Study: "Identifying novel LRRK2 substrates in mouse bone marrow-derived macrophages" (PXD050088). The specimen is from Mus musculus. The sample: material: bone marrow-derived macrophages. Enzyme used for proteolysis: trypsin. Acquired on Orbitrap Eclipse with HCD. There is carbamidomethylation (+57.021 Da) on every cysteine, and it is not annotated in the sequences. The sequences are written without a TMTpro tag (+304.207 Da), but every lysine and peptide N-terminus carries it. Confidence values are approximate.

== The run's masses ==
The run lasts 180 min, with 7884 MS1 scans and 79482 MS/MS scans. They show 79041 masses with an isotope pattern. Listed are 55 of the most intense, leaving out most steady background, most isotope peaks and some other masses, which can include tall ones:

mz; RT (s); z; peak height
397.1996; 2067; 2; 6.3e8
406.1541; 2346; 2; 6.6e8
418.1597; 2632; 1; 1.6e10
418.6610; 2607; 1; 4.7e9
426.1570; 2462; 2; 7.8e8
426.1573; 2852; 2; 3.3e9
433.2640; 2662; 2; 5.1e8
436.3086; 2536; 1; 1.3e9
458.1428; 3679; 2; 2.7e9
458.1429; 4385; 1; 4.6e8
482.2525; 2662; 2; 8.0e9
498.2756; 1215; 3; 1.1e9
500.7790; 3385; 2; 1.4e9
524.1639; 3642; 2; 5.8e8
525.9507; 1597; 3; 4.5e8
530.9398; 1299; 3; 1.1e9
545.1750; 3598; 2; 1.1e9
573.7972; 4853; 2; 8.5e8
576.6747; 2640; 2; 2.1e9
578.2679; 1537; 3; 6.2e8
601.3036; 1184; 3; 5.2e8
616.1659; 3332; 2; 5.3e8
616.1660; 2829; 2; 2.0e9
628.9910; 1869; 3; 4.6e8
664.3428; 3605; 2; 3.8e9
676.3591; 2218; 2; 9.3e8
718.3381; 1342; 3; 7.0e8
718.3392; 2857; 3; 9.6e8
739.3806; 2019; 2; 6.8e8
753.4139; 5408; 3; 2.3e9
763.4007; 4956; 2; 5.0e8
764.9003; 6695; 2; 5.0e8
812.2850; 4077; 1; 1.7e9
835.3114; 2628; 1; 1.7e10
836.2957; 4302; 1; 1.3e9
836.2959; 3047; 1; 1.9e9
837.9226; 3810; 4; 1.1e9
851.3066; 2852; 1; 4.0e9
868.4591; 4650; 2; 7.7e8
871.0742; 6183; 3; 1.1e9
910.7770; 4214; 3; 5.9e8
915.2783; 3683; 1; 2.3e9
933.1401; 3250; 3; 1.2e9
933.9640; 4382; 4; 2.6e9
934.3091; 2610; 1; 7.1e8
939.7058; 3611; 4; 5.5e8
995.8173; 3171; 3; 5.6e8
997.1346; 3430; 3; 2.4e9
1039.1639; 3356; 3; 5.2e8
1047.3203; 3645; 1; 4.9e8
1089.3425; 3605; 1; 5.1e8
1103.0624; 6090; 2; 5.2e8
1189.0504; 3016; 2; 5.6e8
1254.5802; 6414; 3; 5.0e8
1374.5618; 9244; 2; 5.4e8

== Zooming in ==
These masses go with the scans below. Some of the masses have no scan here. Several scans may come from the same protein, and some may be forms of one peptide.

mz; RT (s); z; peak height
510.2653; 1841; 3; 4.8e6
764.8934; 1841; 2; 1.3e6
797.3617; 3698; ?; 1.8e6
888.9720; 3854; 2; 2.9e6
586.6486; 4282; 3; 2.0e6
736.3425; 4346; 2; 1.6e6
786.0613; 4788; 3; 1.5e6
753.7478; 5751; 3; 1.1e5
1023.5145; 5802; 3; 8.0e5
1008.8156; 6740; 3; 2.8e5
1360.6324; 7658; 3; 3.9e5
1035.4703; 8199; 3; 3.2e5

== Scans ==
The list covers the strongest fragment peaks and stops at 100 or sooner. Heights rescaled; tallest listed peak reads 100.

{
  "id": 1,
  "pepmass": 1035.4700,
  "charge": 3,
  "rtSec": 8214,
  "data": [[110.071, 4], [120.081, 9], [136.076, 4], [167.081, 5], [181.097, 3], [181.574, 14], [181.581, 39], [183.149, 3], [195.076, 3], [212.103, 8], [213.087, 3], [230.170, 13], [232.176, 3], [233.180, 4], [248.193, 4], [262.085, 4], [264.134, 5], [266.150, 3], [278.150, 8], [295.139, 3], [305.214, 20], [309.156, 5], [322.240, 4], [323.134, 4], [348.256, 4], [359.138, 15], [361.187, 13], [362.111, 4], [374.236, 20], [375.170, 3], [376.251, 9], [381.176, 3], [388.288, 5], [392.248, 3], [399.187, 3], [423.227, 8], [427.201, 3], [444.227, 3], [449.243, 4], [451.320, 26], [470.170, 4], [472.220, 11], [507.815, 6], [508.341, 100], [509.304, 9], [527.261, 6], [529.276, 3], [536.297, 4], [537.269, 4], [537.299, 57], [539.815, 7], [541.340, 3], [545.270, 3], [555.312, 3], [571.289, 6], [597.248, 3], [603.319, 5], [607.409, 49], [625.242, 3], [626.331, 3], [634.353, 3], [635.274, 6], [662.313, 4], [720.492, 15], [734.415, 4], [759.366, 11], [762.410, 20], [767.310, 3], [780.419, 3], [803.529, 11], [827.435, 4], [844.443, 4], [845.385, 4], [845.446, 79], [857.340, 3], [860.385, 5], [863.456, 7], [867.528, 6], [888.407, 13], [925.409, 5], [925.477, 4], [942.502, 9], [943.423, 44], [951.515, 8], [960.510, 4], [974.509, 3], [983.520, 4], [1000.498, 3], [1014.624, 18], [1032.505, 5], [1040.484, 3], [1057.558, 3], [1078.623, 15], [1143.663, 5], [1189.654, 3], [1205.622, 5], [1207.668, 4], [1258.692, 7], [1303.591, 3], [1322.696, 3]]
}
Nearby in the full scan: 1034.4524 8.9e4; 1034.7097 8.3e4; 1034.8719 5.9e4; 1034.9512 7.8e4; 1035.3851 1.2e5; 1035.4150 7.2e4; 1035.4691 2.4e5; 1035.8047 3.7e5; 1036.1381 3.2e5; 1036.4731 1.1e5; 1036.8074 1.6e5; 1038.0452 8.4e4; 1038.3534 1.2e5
Ion assignments: 451.320 y1 +K, 508.341 y2 +G, 607.409 y3 +V, 720.492 y4 +L, 867.528 y5 +M(ox), 1078.623 y7 +PN, 539.815 y7++, 1207.668 y8 +E, 1322.696 y9 +D, 635.274 b2 +S(ph)Y, 860.385 b4 +PQ, 803.529 y5-CH4SO, 1014.624 y7-CH4SO, 507.815 y7-CH4SO++, 1143.663 y8-CH4SO, 1189.654 y8-H2O, 1258.692 y9-CH4SO, 537.299 b2-H3PO4, 634.353 b3-H3PO4, 762.410 b4-H3PO4, 863.456 b5-H3PO4, 943.423 b5-H2O, 960.510 b6-H3PO4, 1040.484 b6-H2O, 1057.558 b7-H3PO4, 212.103 PN internal, 262.085 NM(ox) internal, 359.138 PNM(ox) internal, 362.111 PPS(ph) internal, 375.170 NM(ox)L internal, 472.220 PNM(ox)L internal, 571.289 PNM(ox)LV internal, 136.076 imm Y, 305.214 tag ion
ID: S(ph)YPQTPPPS(ph)PS(ph)VDEPNM(ox)LVGK
Confidence: tentative
Alternatives: S(ph)YPQT(ph)PPPS(ph)PSVDEPNM(ox)LVGK - speculative; S(ph)YPQT(ph)PPPSPS(ph)VDEPNM(ox)LVGK - speculative
Localization is not certain.

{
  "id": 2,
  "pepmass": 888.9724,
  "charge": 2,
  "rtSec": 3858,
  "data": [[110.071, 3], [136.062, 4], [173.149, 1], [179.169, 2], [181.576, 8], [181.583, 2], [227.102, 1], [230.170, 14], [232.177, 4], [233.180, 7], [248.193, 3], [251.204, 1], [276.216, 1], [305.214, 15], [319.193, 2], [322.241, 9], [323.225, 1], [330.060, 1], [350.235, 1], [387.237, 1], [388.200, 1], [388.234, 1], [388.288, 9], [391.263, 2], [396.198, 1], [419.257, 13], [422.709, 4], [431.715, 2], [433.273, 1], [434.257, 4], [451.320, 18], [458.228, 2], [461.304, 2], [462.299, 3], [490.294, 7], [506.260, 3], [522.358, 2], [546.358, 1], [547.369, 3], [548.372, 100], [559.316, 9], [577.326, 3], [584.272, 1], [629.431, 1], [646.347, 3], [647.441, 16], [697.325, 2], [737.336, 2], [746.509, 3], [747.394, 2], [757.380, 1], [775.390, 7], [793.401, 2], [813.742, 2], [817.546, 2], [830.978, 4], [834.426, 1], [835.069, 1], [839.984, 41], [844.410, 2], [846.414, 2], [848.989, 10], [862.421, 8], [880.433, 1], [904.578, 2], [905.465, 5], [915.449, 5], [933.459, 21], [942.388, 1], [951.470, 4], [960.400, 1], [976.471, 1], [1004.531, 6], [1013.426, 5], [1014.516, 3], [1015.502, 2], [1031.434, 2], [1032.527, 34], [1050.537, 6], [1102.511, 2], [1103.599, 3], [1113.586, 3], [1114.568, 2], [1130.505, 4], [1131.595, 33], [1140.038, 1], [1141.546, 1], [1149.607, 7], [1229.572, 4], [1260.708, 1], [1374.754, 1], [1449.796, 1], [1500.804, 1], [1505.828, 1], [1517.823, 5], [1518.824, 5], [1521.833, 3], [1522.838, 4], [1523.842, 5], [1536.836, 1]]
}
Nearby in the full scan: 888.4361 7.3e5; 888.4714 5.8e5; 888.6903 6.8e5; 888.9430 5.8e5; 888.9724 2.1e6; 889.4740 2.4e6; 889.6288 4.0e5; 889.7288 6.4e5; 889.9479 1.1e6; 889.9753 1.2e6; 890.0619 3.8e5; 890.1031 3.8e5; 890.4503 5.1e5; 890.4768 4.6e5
Ion assignments: 451.320 y1 +K, 548.372 y2 +P, 647.441 y3 +V, 746.509 y4 +V, 817.546 y5 +A, 904.578 y6 +S, 419.257 b1 +N, 490.294 b2 +A, 577.326 b3 +S, 960.400 b6 +S(ph)ES, 1031.434 b7 +A, 1130.505 b8 +V, 1229.572 b9 +V, 629.431 y3-H2O, 1260.708 y10-H3PO4, 559.316 b3-H2O, 646.347 b4-H3PO4, 775.390 b5-H3PO4, 862.421 b6-H3PO4, 942.388 b6-H2O, 933.459 b7-H3PO4, 1013.426 b7-H2O, 1032.527 b8-H3PO4, 1131.595 b9-H3PO4, 391.263 a1, 462.299 a2, 1102.511 a8, 839.984 p-H3PO4++, 305.214 tag ion
ID: NASS(ph)ESAVVPK
Confidence: good
Alternatives: NAS(ph)SESAVVPK - speculative
Localization is not certain.

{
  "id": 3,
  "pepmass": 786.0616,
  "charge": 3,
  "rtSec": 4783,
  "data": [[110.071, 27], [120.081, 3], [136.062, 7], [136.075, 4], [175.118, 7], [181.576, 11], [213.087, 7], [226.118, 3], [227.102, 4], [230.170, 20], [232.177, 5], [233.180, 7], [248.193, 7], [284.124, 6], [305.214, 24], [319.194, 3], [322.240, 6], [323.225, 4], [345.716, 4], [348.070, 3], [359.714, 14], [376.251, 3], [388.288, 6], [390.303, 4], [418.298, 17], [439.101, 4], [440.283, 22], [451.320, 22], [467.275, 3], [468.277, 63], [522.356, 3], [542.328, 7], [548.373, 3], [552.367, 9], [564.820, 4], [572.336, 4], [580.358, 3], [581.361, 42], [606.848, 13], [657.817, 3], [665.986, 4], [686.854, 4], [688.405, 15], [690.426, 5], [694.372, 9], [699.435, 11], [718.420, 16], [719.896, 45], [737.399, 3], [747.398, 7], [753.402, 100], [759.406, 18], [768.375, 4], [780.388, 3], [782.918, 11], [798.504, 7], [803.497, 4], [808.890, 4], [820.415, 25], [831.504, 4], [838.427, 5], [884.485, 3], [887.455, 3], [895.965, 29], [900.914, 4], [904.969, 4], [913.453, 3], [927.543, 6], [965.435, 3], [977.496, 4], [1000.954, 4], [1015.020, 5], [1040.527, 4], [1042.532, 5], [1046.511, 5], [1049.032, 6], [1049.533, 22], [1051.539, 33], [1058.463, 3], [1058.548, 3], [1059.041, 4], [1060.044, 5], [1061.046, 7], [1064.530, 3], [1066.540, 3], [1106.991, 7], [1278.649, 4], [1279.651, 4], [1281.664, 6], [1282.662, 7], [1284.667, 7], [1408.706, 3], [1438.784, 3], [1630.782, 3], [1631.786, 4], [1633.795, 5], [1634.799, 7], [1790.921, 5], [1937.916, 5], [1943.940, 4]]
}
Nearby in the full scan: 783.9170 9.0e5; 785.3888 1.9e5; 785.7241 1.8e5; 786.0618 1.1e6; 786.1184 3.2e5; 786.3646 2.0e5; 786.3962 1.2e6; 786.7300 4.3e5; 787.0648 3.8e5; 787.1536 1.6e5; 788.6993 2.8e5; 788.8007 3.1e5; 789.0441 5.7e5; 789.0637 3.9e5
Ion assignments: 451.320 y1 +K, 552.367 y2 +T, 699.435 y3 +F, 798.504 y4 +V, 927.543 y5 +E, 542.328 y6++ +R, 606.848 y7++ +E, 1438.784 y9 +PE, 719.896 y9++, 468.277 b1 +Y, 694.372 b3 +PE, 782.918 y11-H3PO4++, 1790.921 y13-H3PO4, 895.965 y13-H3PO4++, 820.415 b5-H3PO4, 1046.511 b7-H3PO4, 440.283 a1, 753.402 p-H3PO4+++, 780.388 p-NH3+++, 227.102 PE internal, 284.124 PEG internal, 120.081 imm F, 136.075 imm Y, 305.214 tag ion
ID: YPEGS(ph)PEEREVFTK
Confidence: firm
Alternatives: none

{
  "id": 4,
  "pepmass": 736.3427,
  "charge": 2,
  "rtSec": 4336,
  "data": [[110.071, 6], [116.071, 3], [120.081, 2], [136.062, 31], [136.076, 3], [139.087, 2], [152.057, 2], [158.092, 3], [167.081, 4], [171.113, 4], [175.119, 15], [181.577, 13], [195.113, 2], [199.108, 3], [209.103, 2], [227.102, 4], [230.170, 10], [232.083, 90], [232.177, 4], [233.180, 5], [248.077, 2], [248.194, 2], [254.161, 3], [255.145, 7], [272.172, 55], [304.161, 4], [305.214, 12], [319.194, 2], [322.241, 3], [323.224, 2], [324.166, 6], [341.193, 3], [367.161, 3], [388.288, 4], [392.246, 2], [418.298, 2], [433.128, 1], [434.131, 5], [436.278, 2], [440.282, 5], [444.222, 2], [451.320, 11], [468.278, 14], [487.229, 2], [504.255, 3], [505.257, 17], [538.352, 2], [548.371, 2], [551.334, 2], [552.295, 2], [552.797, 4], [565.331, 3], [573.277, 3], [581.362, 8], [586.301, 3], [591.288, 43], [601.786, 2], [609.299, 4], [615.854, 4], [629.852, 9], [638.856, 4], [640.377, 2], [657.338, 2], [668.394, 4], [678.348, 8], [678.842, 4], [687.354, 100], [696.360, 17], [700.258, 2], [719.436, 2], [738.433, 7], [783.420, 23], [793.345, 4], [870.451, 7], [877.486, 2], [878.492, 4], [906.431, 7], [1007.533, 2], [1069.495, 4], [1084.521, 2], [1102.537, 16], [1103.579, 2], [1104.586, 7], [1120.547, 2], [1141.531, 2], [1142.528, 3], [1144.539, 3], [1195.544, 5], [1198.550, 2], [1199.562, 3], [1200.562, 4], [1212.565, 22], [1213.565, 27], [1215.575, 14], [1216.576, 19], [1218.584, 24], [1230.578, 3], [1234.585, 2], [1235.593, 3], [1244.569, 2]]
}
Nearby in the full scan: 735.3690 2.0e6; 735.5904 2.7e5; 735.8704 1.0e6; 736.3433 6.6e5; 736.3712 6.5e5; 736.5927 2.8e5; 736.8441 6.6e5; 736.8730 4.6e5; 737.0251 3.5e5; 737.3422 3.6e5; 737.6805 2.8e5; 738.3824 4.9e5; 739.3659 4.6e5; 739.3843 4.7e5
Ion assignments: 175.119 y1 +R, 272.172 y2 +P, 468.278 b1 +Y, 581.362 b2 +L, 668.394 b3 +S, 783.420 b4 +D, 870.451 b5 +S, 158.092 y1-NH3, 254.161 y2-H2O, 255.145 y2-NH3, 341.193 y3-H3PO4, 504.255 y4-H3PO4, 591.288 y5-H3PO4, 793.345 y7-H3PO4, 906.431 y8-H3PO4, 1102.537 b7-H3PO4, 440.282 a1, 687.354 p-H3PO4++, 136.076 imm Y, 305.214 tag ion
ID: YLSDSYS(ph)PR
Confidence: firm
Alternatives: none

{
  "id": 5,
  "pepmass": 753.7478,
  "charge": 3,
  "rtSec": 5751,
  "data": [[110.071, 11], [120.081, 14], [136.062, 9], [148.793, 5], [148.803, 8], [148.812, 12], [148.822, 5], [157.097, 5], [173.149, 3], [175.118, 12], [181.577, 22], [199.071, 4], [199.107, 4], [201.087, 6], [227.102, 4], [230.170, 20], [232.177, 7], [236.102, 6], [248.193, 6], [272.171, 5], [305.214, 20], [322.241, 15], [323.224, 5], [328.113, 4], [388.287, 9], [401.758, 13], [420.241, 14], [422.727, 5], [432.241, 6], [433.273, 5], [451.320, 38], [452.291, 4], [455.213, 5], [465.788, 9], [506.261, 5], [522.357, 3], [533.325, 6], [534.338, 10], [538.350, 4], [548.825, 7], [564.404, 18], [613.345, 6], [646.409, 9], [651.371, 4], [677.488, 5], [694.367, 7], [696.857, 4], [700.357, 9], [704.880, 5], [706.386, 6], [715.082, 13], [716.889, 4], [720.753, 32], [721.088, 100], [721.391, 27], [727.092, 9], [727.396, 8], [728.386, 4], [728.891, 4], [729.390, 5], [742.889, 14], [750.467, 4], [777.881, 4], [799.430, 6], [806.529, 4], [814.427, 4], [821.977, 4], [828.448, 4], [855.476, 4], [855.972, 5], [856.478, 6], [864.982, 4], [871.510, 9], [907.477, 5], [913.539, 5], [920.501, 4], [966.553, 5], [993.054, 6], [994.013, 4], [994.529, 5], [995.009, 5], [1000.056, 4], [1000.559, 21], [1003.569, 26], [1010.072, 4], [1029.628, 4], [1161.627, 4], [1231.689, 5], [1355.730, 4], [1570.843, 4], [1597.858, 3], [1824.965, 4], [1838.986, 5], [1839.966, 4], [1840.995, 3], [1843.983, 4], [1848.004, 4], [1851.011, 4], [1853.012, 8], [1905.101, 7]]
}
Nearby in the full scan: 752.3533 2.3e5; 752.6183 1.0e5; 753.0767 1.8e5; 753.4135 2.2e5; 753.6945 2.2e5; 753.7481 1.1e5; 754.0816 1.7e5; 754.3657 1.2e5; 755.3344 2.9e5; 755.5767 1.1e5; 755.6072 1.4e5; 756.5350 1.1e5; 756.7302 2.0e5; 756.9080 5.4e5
Ion assignments: 451.320 y1 +K, 1597.858 y7, 920.501 y9++ +LE, 420.241 b1 +D, 533.325 b2 +L, 799.430 b4 +EH, 110.071 imm H, 305.214 tag ion
ID: DLEHWEKDM(ox)K
Confidence: speculative
Alternatives: none

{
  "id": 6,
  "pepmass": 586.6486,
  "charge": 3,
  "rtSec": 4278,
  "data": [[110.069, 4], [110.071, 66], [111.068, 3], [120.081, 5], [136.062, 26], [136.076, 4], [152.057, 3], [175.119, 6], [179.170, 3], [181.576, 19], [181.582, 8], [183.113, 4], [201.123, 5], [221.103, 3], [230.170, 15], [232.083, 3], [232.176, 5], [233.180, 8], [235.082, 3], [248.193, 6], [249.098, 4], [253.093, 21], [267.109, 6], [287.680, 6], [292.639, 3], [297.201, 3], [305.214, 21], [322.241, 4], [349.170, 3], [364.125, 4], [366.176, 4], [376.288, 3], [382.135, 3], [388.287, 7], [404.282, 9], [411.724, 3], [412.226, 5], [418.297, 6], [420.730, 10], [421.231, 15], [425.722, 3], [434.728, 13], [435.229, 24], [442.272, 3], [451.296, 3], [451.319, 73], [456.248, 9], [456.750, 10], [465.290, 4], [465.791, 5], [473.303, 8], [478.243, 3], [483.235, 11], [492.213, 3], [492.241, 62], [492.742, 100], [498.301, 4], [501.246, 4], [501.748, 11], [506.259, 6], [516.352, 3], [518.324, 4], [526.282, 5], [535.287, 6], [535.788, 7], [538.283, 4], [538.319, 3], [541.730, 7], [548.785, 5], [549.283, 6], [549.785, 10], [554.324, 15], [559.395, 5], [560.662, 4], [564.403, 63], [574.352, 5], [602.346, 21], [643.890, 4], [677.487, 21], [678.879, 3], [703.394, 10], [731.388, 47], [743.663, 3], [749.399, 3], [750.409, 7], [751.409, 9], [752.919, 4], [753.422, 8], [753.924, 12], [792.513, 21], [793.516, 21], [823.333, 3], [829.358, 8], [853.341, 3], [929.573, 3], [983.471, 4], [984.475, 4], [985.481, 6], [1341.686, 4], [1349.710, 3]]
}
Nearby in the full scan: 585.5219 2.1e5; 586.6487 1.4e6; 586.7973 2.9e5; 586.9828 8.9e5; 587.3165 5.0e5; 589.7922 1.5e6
Ion assignments: 451.319 y1 +K, 564.403 y2 +L, 677.487 y3 +I, 792.513 y4 +D, 929.573 y5 +H, 465.290 y5++, 404.282 b1 +V, 829.358 b4 +S(ph)EE, 473.303 b2-H3PO4, 602.346 b3-H3PO4, 731.388 b4-H3PO4, 434.728 b5-H3PO4++, 983.471 b6-H3PO4, 492.241 b6-H3PO4++, 548.785 b7-H3PO4++, 376.288 a1, 364.125 EHD-H2O internal, 366.176 HDI internal, 382.135 EHD internal, 110.071 imm H, 305.214 tag ion, 549.283 b7-H3PO4++ isotope, 793.516 y4 isotope, 984.475 b6-H3PO4 isotope
ID: VS(ph)EEHDILK
Confidence: firm
Alternatives: none

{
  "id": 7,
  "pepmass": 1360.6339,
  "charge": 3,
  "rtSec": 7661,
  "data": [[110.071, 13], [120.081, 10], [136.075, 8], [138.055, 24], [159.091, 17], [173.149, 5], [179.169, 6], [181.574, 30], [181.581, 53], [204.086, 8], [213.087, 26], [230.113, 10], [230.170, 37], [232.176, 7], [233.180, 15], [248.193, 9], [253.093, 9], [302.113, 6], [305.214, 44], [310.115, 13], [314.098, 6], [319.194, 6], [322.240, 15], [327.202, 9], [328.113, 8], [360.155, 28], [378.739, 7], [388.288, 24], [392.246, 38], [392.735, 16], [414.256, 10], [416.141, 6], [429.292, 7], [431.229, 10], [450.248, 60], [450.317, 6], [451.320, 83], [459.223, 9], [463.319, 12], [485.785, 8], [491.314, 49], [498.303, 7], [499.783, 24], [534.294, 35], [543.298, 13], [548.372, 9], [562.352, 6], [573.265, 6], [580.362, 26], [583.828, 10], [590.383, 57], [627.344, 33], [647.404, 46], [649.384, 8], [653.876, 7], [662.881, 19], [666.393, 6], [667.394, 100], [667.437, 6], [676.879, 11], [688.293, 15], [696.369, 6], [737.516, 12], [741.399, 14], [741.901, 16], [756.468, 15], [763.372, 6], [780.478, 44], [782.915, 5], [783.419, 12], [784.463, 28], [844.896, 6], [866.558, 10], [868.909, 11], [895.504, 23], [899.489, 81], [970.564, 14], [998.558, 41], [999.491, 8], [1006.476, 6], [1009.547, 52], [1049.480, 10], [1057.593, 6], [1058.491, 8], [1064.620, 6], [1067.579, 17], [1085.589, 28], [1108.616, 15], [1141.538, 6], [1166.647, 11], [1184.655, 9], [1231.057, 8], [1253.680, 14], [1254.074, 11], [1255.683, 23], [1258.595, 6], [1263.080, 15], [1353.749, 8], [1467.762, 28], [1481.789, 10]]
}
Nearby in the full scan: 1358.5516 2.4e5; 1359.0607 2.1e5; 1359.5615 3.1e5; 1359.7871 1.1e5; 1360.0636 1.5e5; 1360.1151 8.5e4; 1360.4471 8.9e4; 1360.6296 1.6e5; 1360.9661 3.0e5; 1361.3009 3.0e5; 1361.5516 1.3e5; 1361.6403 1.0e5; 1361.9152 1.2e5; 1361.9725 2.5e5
Ion assignments: 451.320 y1 +K, 580.362 y2 +E, 667.394 y3 +S, 780.478 y4 +I, 895.504 y5 +D, 1009.547 y6 +N, 1108.616 y7 +V, 1255.683 y8 +F, 1467.762 y10 +PD, 392.246 b1 +S, 491.314 b2 +V, 590.383 b3 +V, 647.404 b4 +G, 784.463 b5 +H, 392.735 b5++, 899.489 b6 +D, 450.248 b6++, 998.558 b7 +V, 499.783 b7++, 1085.589 b8 +S, 543.298 b8++, 1184.655 b9 +V, 562.352 y2-H2O, 649.384 y3-H2O, 1067.579 b8-H2O, 534.294 b8-H2O++, 1166.647 b9-H2O, 583.828 b9-H2O++, 1253.680 b10-H3PO4, 627.344 b10-H3PO4++, 676.879 b11-H3PO4++, 1481.789 b12-H3PO4, 741.399 b12-H3PO4++, 999.491 b17-H3PO4++, 463.319 a2, 756.468 a5, 970.564 a7, 1057.593 a8, 213.087 DP internal, 230.113 TQ internal, 253.093 HD internal, 302.113 DW internal, 310.115 GHD internal, 328.113 DPD internal, 360.155 PDF internal, 416.141 QGDD internal, 459.223 PDFV internal, 573.265 PDFVN internal, 688.293 PDFVND internal, 110.071 imm H, 120.081 imm F, 159.091 imm W, 305.214 tag ion, 741.901 b12-H3PO4++ isotope
ID: SVVGHDVSVS(ph)VETQGDDWDTDPDFVNDISEK
Confidence: firm
Alternatives: none

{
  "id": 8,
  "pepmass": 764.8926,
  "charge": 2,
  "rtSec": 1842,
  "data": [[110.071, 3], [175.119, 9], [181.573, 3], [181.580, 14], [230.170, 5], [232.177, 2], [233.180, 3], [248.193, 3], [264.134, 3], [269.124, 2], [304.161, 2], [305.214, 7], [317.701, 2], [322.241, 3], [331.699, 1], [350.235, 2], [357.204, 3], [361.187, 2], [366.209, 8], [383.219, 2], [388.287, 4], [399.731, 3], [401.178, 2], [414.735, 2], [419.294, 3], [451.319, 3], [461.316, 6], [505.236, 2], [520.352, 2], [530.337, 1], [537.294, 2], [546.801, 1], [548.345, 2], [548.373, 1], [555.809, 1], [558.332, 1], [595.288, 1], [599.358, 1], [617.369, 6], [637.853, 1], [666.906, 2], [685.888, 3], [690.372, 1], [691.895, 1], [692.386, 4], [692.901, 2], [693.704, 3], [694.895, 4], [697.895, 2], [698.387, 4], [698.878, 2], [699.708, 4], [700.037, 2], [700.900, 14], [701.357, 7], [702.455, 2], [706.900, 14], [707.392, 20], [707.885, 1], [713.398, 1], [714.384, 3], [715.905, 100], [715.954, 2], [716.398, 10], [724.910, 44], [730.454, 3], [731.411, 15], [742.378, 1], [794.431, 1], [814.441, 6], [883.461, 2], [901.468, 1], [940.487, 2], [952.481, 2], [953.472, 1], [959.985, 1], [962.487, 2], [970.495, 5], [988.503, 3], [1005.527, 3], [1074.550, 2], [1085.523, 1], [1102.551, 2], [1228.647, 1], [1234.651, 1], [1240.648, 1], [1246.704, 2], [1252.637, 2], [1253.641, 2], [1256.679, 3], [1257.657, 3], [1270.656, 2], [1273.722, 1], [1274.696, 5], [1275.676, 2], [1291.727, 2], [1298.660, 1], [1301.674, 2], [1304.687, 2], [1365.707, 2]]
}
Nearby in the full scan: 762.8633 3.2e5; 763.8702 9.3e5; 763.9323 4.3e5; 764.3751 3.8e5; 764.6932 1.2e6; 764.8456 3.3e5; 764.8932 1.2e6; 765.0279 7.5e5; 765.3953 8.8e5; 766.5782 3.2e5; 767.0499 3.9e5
Ion assignments: 175.119 y1 +R, 304.161 y2 +E, 505.236 y4 +SN, 701.357 y6 +PV, 814.441 y7 +L, 461.316 b1 +R, 548.345 b2 +S, 401.178 y3-NH3, 883.461 y8-H3PO4, 970.495 y9-H3PO4, 530.337 b2-H2O, 617.369 b3-H3PO4, 730.454 b4-H3PO4, 1256.679 b9-H3PO4, 520.352 a2, 715.905 p-H3PO4++, 305.214 tag ion
ID: RSS(ph)LPVSNER
Confidence: good
Alternatives: RS(ph)SLPVSNER - speculative
Localization is not certain.

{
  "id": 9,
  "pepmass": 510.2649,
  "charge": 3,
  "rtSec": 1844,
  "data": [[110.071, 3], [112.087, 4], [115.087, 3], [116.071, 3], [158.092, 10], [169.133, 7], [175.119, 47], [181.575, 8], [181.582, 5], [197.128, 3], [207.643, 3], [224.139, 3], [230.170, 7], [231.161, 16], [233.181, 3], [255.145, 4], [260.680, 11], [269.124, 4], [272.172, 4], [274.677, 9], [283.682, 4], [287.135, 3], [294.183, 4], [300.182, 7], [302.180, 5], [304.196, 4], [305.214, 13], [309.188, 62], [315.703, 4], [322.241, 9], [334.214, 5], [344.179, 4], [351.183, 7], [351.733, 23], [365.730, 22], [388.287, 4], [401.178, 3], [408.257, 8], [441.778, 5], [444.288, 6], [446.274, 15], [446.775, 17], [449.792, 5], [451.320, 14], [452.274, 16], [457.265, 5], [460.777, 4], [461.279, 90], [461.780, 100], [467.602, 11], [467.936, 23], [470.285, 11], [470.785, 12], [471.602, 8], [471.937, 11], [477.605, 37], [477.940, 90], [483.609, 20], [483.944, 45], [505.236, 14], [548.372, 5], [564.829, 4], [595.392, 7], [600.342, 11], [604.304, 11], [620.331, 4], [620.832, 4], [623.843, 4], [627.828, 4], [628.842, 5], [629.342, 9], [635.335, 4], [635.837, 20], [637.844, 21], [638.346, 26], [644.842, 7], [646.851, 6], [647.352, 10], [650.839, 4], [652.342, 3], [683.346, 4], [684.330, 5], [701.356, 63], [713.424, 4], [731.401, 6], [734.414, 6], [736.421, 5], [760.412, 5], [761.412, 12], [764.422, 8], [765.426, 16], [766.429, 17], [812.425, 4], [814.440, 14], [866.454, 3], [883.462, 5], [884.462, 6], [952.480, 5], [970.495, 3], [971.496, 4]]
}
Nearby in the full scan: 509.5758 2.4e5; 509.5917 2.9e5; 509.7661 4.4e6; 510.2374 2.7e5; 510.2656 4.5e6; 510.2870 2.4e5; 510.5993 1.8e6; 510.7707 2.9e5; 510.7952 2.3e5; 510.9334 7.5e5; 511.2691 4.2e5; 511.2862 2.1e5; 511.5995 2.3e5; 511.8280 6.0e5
Same neutral mass as scan 8, at another charge and at about the same time. The peaks in common include scan 8's y1, y4, y6 and y7.
Ion assignments: 175.119 y1 +R, 505.236 y4 +SNE, 604.304 y5 +V, 701.356 y6 +P, 351.183 y6++, 814.440 y7 +L, 231.161 b1++ +R, 274.677 b2++ +S, 158.092 y1-NH3, 287.135 y2-NH3, 401.178 y3-NH3, 683.346 y6-H2O, 684.330 y6-NH3, 883.462 y8-H3PO4, 970.495 y9-H3PO4, 309.188 b3-H3PO4++, 365.730 b4-H3PO4++, 477.605 p-H3PO4+++, 112.087 imm R-NH3, 305.214 tag ion, 971.496 y9-H3PO4 isotope
ID: RSS(ph)LPVSNER
Confidence: good
Alternatives: none

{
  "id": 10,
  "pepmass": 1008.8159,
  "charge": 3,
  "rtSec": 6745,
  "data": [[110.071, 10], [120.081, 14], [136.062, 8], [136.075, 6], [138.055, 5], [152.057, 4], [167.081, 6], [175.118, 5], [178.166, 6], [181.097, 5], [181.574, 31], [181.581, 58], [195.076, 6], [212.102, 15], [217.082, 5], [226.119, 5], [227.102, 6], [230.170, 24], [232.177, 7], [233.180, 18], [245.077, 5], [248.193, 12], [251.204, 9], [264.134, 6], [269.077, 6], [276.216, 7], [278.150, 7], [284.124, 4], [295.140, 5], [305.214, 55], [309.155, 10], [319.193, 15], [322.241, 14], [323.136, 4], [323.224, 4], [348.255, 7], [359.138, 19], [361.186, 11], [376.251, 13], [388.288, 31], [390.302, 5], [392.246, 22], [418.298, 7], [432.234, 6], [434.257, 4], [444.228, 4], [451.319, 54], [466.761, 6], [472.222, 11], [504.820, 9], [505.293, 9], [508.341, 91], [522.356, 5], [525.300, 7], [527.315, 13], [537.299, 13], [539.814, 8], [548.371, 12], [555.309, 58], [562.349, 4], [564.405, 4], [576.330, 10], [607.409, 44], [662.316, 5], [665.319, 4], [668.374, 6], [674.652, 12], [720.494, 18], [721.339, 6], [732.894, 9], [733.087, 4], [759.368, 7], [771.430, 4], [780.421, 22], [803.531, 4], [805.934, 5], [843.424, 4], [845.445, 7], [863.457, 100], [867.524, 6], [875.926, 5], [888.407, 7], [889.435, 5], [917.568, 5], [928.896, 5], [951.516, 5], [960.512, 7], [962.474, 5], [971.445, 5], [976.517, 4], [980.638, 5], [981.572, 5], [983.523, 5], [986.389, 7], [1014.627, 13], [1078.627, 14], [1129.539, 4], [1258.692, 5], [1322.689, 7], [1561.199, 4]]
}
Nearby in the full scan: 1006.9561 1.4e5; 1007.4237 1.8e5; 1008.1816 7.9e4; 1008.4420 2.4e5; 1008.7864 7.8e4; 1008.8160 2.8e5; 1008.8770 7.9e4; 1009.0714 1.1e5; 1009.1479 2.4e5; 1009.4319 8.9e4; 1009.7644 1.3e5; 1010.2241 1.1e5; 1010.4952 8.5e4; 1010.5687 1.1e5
Ion assignments: 451.319 y1 +K, 508.341 y2 +G, 607.409 y3 +V, 720.494 y4 +L, 867.524 y5 +M(ox), 981.572 y6 +N, 1078.627 y7 +P, 539.814 y7++, 1322.689 y9 +DE, 392.246 b1 +S, 555.309 b2 +Y, 780.421 b4 +PQ, 803.531 y5-CH4SO, 917.568 y6-CH4SO, 1014.627 y7-CH4SO, 1258.692 y9-CH4SO, 983.523 y16-H3PO4++, 537.299 b2-H2O, 863.457 b5-H3PO4, 960.512 b6-H3PO4, 527.315 a2, 359.138 PNM(ox) internal, 472.222 PNM(ox)L internal, 136.075 imm Y, 305.214 tag ion
ID: SYPQT(ph)PPPS(ph)PSVDEPNM(ox)LVGK
Confidence: good
Alternatives: SYPQT(ph)PPPSPS(ph)VDEPNM(ox)LVGK - speculative
Localization is not certain.

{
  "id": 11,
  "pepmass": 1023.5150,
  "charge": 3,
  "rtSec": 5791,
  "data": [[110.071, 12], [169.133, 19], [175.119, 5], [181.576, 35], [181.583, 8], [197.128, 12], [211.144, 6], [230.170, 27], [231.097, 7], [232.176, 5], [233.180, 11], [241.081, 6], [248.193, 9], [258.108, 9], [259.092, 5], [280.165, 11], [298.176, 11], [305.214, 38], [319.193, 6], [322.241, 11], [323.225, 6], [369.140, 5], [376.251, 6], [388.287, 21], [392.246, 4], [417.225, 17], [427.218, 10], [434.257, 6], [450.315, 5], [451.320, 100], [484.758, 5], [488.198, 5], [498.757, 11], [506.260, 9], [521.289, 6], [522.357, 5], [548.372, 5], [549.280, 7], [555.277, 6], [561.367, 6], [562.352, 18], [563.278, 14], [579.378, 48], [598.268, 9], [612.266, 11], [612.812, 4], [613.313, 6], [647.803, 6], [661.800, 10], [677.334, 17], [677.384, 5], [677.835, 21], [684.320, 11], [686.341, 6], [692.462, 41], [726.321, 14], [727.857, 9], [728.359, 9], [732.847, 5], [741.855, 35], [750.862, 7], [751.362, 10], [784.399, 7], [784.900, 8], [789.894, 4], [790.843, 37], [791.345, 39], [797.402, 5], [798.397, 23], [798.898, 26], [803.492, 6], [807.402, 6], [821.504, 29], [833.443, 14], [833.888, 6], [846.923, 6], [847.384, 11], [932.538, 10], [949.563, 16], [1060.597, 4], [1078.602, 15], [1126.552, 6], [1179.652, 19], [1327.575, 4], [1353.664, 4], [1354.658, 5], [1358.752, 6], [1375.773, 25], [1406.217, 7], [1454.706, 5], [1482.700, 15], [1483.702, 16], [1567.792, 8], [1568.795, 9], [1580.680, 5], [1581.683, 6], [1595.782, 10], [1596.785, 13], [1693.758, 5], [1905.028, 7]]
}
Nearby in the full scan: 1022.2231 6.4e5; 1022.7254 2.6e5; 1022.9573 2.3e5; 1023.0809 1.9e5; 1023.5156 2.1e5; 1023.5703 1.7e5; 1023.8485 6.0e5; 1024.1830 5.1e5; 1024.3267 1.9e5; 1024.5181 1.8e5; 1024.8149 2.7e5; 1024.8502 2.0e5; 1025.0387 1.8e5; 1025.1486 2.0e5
Ion assignments: 451.320 y1 +K, 579.378 y2 +Q, 692.462 y3 +L, 821.504 y4 +E, 949.563 y5 +Q, 1078.602 y6 +E, 1179.652 y7 +T, 1375.773 y9 +PV, 392.246 b1 +S, 521.289 b2 +E, 677.384 b3 +R, 612.266 b7++, 661.800 b8++ +V, 726.321 b9++ +E, 1580.680 b10 +E, 790.843 b10++, 1693.758 b11 +L, 847.384 b11++, 561.367 y2-H2O, 562.352 y2-NH3, 803.492 y4-H2O, 932.538 y5-NH3, 1060.597 y6-H2O, 1358.752 y9-NH3, 833.443 b5-H3PO4, 417.225 b5-H3PO4++, 498.757 b6-H3PO4++, 563.278 b7-H3PO4++, 612.812 b8-H3PO4++, 1353.664 b9-H3PO4, 677.334 b9-H3PO4++, 1482.700 b10-H3PO4, 741.855 b10-H3PO4++, 1595.782 b11-H3PO4, 798.397 b11-H3PO4++, 846.923 b12-H3PO4++, 169.133 PV-CO internal, 197.128 PV internal, 211.144 LP internal, 231.097 TE internal, 241.081 EE-H2O internal, 258.108 EQ internal, 259.092 EE internal, 280.165 PVT-H2O internal, 298.176 PVT internal, 427.218 PVTE internal, 488.198 TEQE internal, 555.277 PVTEQ internal, 684.320 PVTEQE internal, 305.214 tag ion, 613.313 b8-H3PO4++ isotope, 677.835 b9-H3PO4++ isotope, 791.345 b10++ isotope, 798.898 b11-H3PO4++ isotope, 1354.658 b9-H3PO4 isotope, 1483.702 b10-H3PO4 isotope, 1581.683 b10 isotope, 1596.785 b11-H3PO4 isotope
ID: SERSS(ph)YEVEELPVTEQELQK
Confidence: fair
Alternatives: SERS(ph)SYEVEELPVTEQELQK - speculative
Localization is not certain.

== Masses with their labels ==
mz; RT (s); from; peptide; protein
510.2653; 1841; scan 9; RSS(ph)LPVSNER; Vps13d
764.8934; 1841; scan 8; RSS(ph)LPVSNER (site uncertain); Vps13d
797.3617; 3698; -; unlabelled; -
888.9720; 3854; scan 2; NASS(ph)ESAVVPK (site uncertain); Vps13d
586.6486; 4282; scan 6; VS(ph)EEHDILK; Hcls1
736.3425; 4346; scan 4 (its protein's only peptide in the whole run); YLSDSYS(ph)PR; Cog7 (rests on one peptide)
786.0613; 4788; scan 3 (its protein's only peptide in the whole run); YPEGS(ph)PEEREVFTK; Tgm2 (rests on one peptide)
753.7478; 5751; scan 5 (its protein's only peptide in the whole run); DLEHWEKDM(ox)K (only a guess); Rpap3, if the peptide is right (rests on one peptide)
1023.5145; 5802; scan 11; SERSS(ph)YEVEELPVTEQELQK (site uncertain); Vps13d
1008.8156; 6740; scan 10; SYPQT(ph)PPPS(ph)PSVDEPNM(ox)LVGK (site uncertain); Vps13d
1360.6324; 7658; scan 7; SVVGHDVSVS(ph)VETQGDDWDTDPDFVNDISEK; Hcls1
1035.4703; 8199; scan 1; S(ph)YPQTPPPS(ph)PS(ph)VDEPNM(ox)LVGK (site uncertain); Vps13d

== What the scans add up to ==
- Scans 1, 2, 8, 9, 10 and 11: 4 peptides of Vacuolar protein sorting 13D (Vps13d, B1ART2). These scans cover residues 1758-1778, 2433-2443, 2453-2462 and 3800-3819 of its 4390 residues.
- Scans 6 and 7: 2 peptides of Hematopoietic lineage cell-specific protein (Hcls1, P49710). These scans cover residues 4-34 and 61-69 of its 486 residues.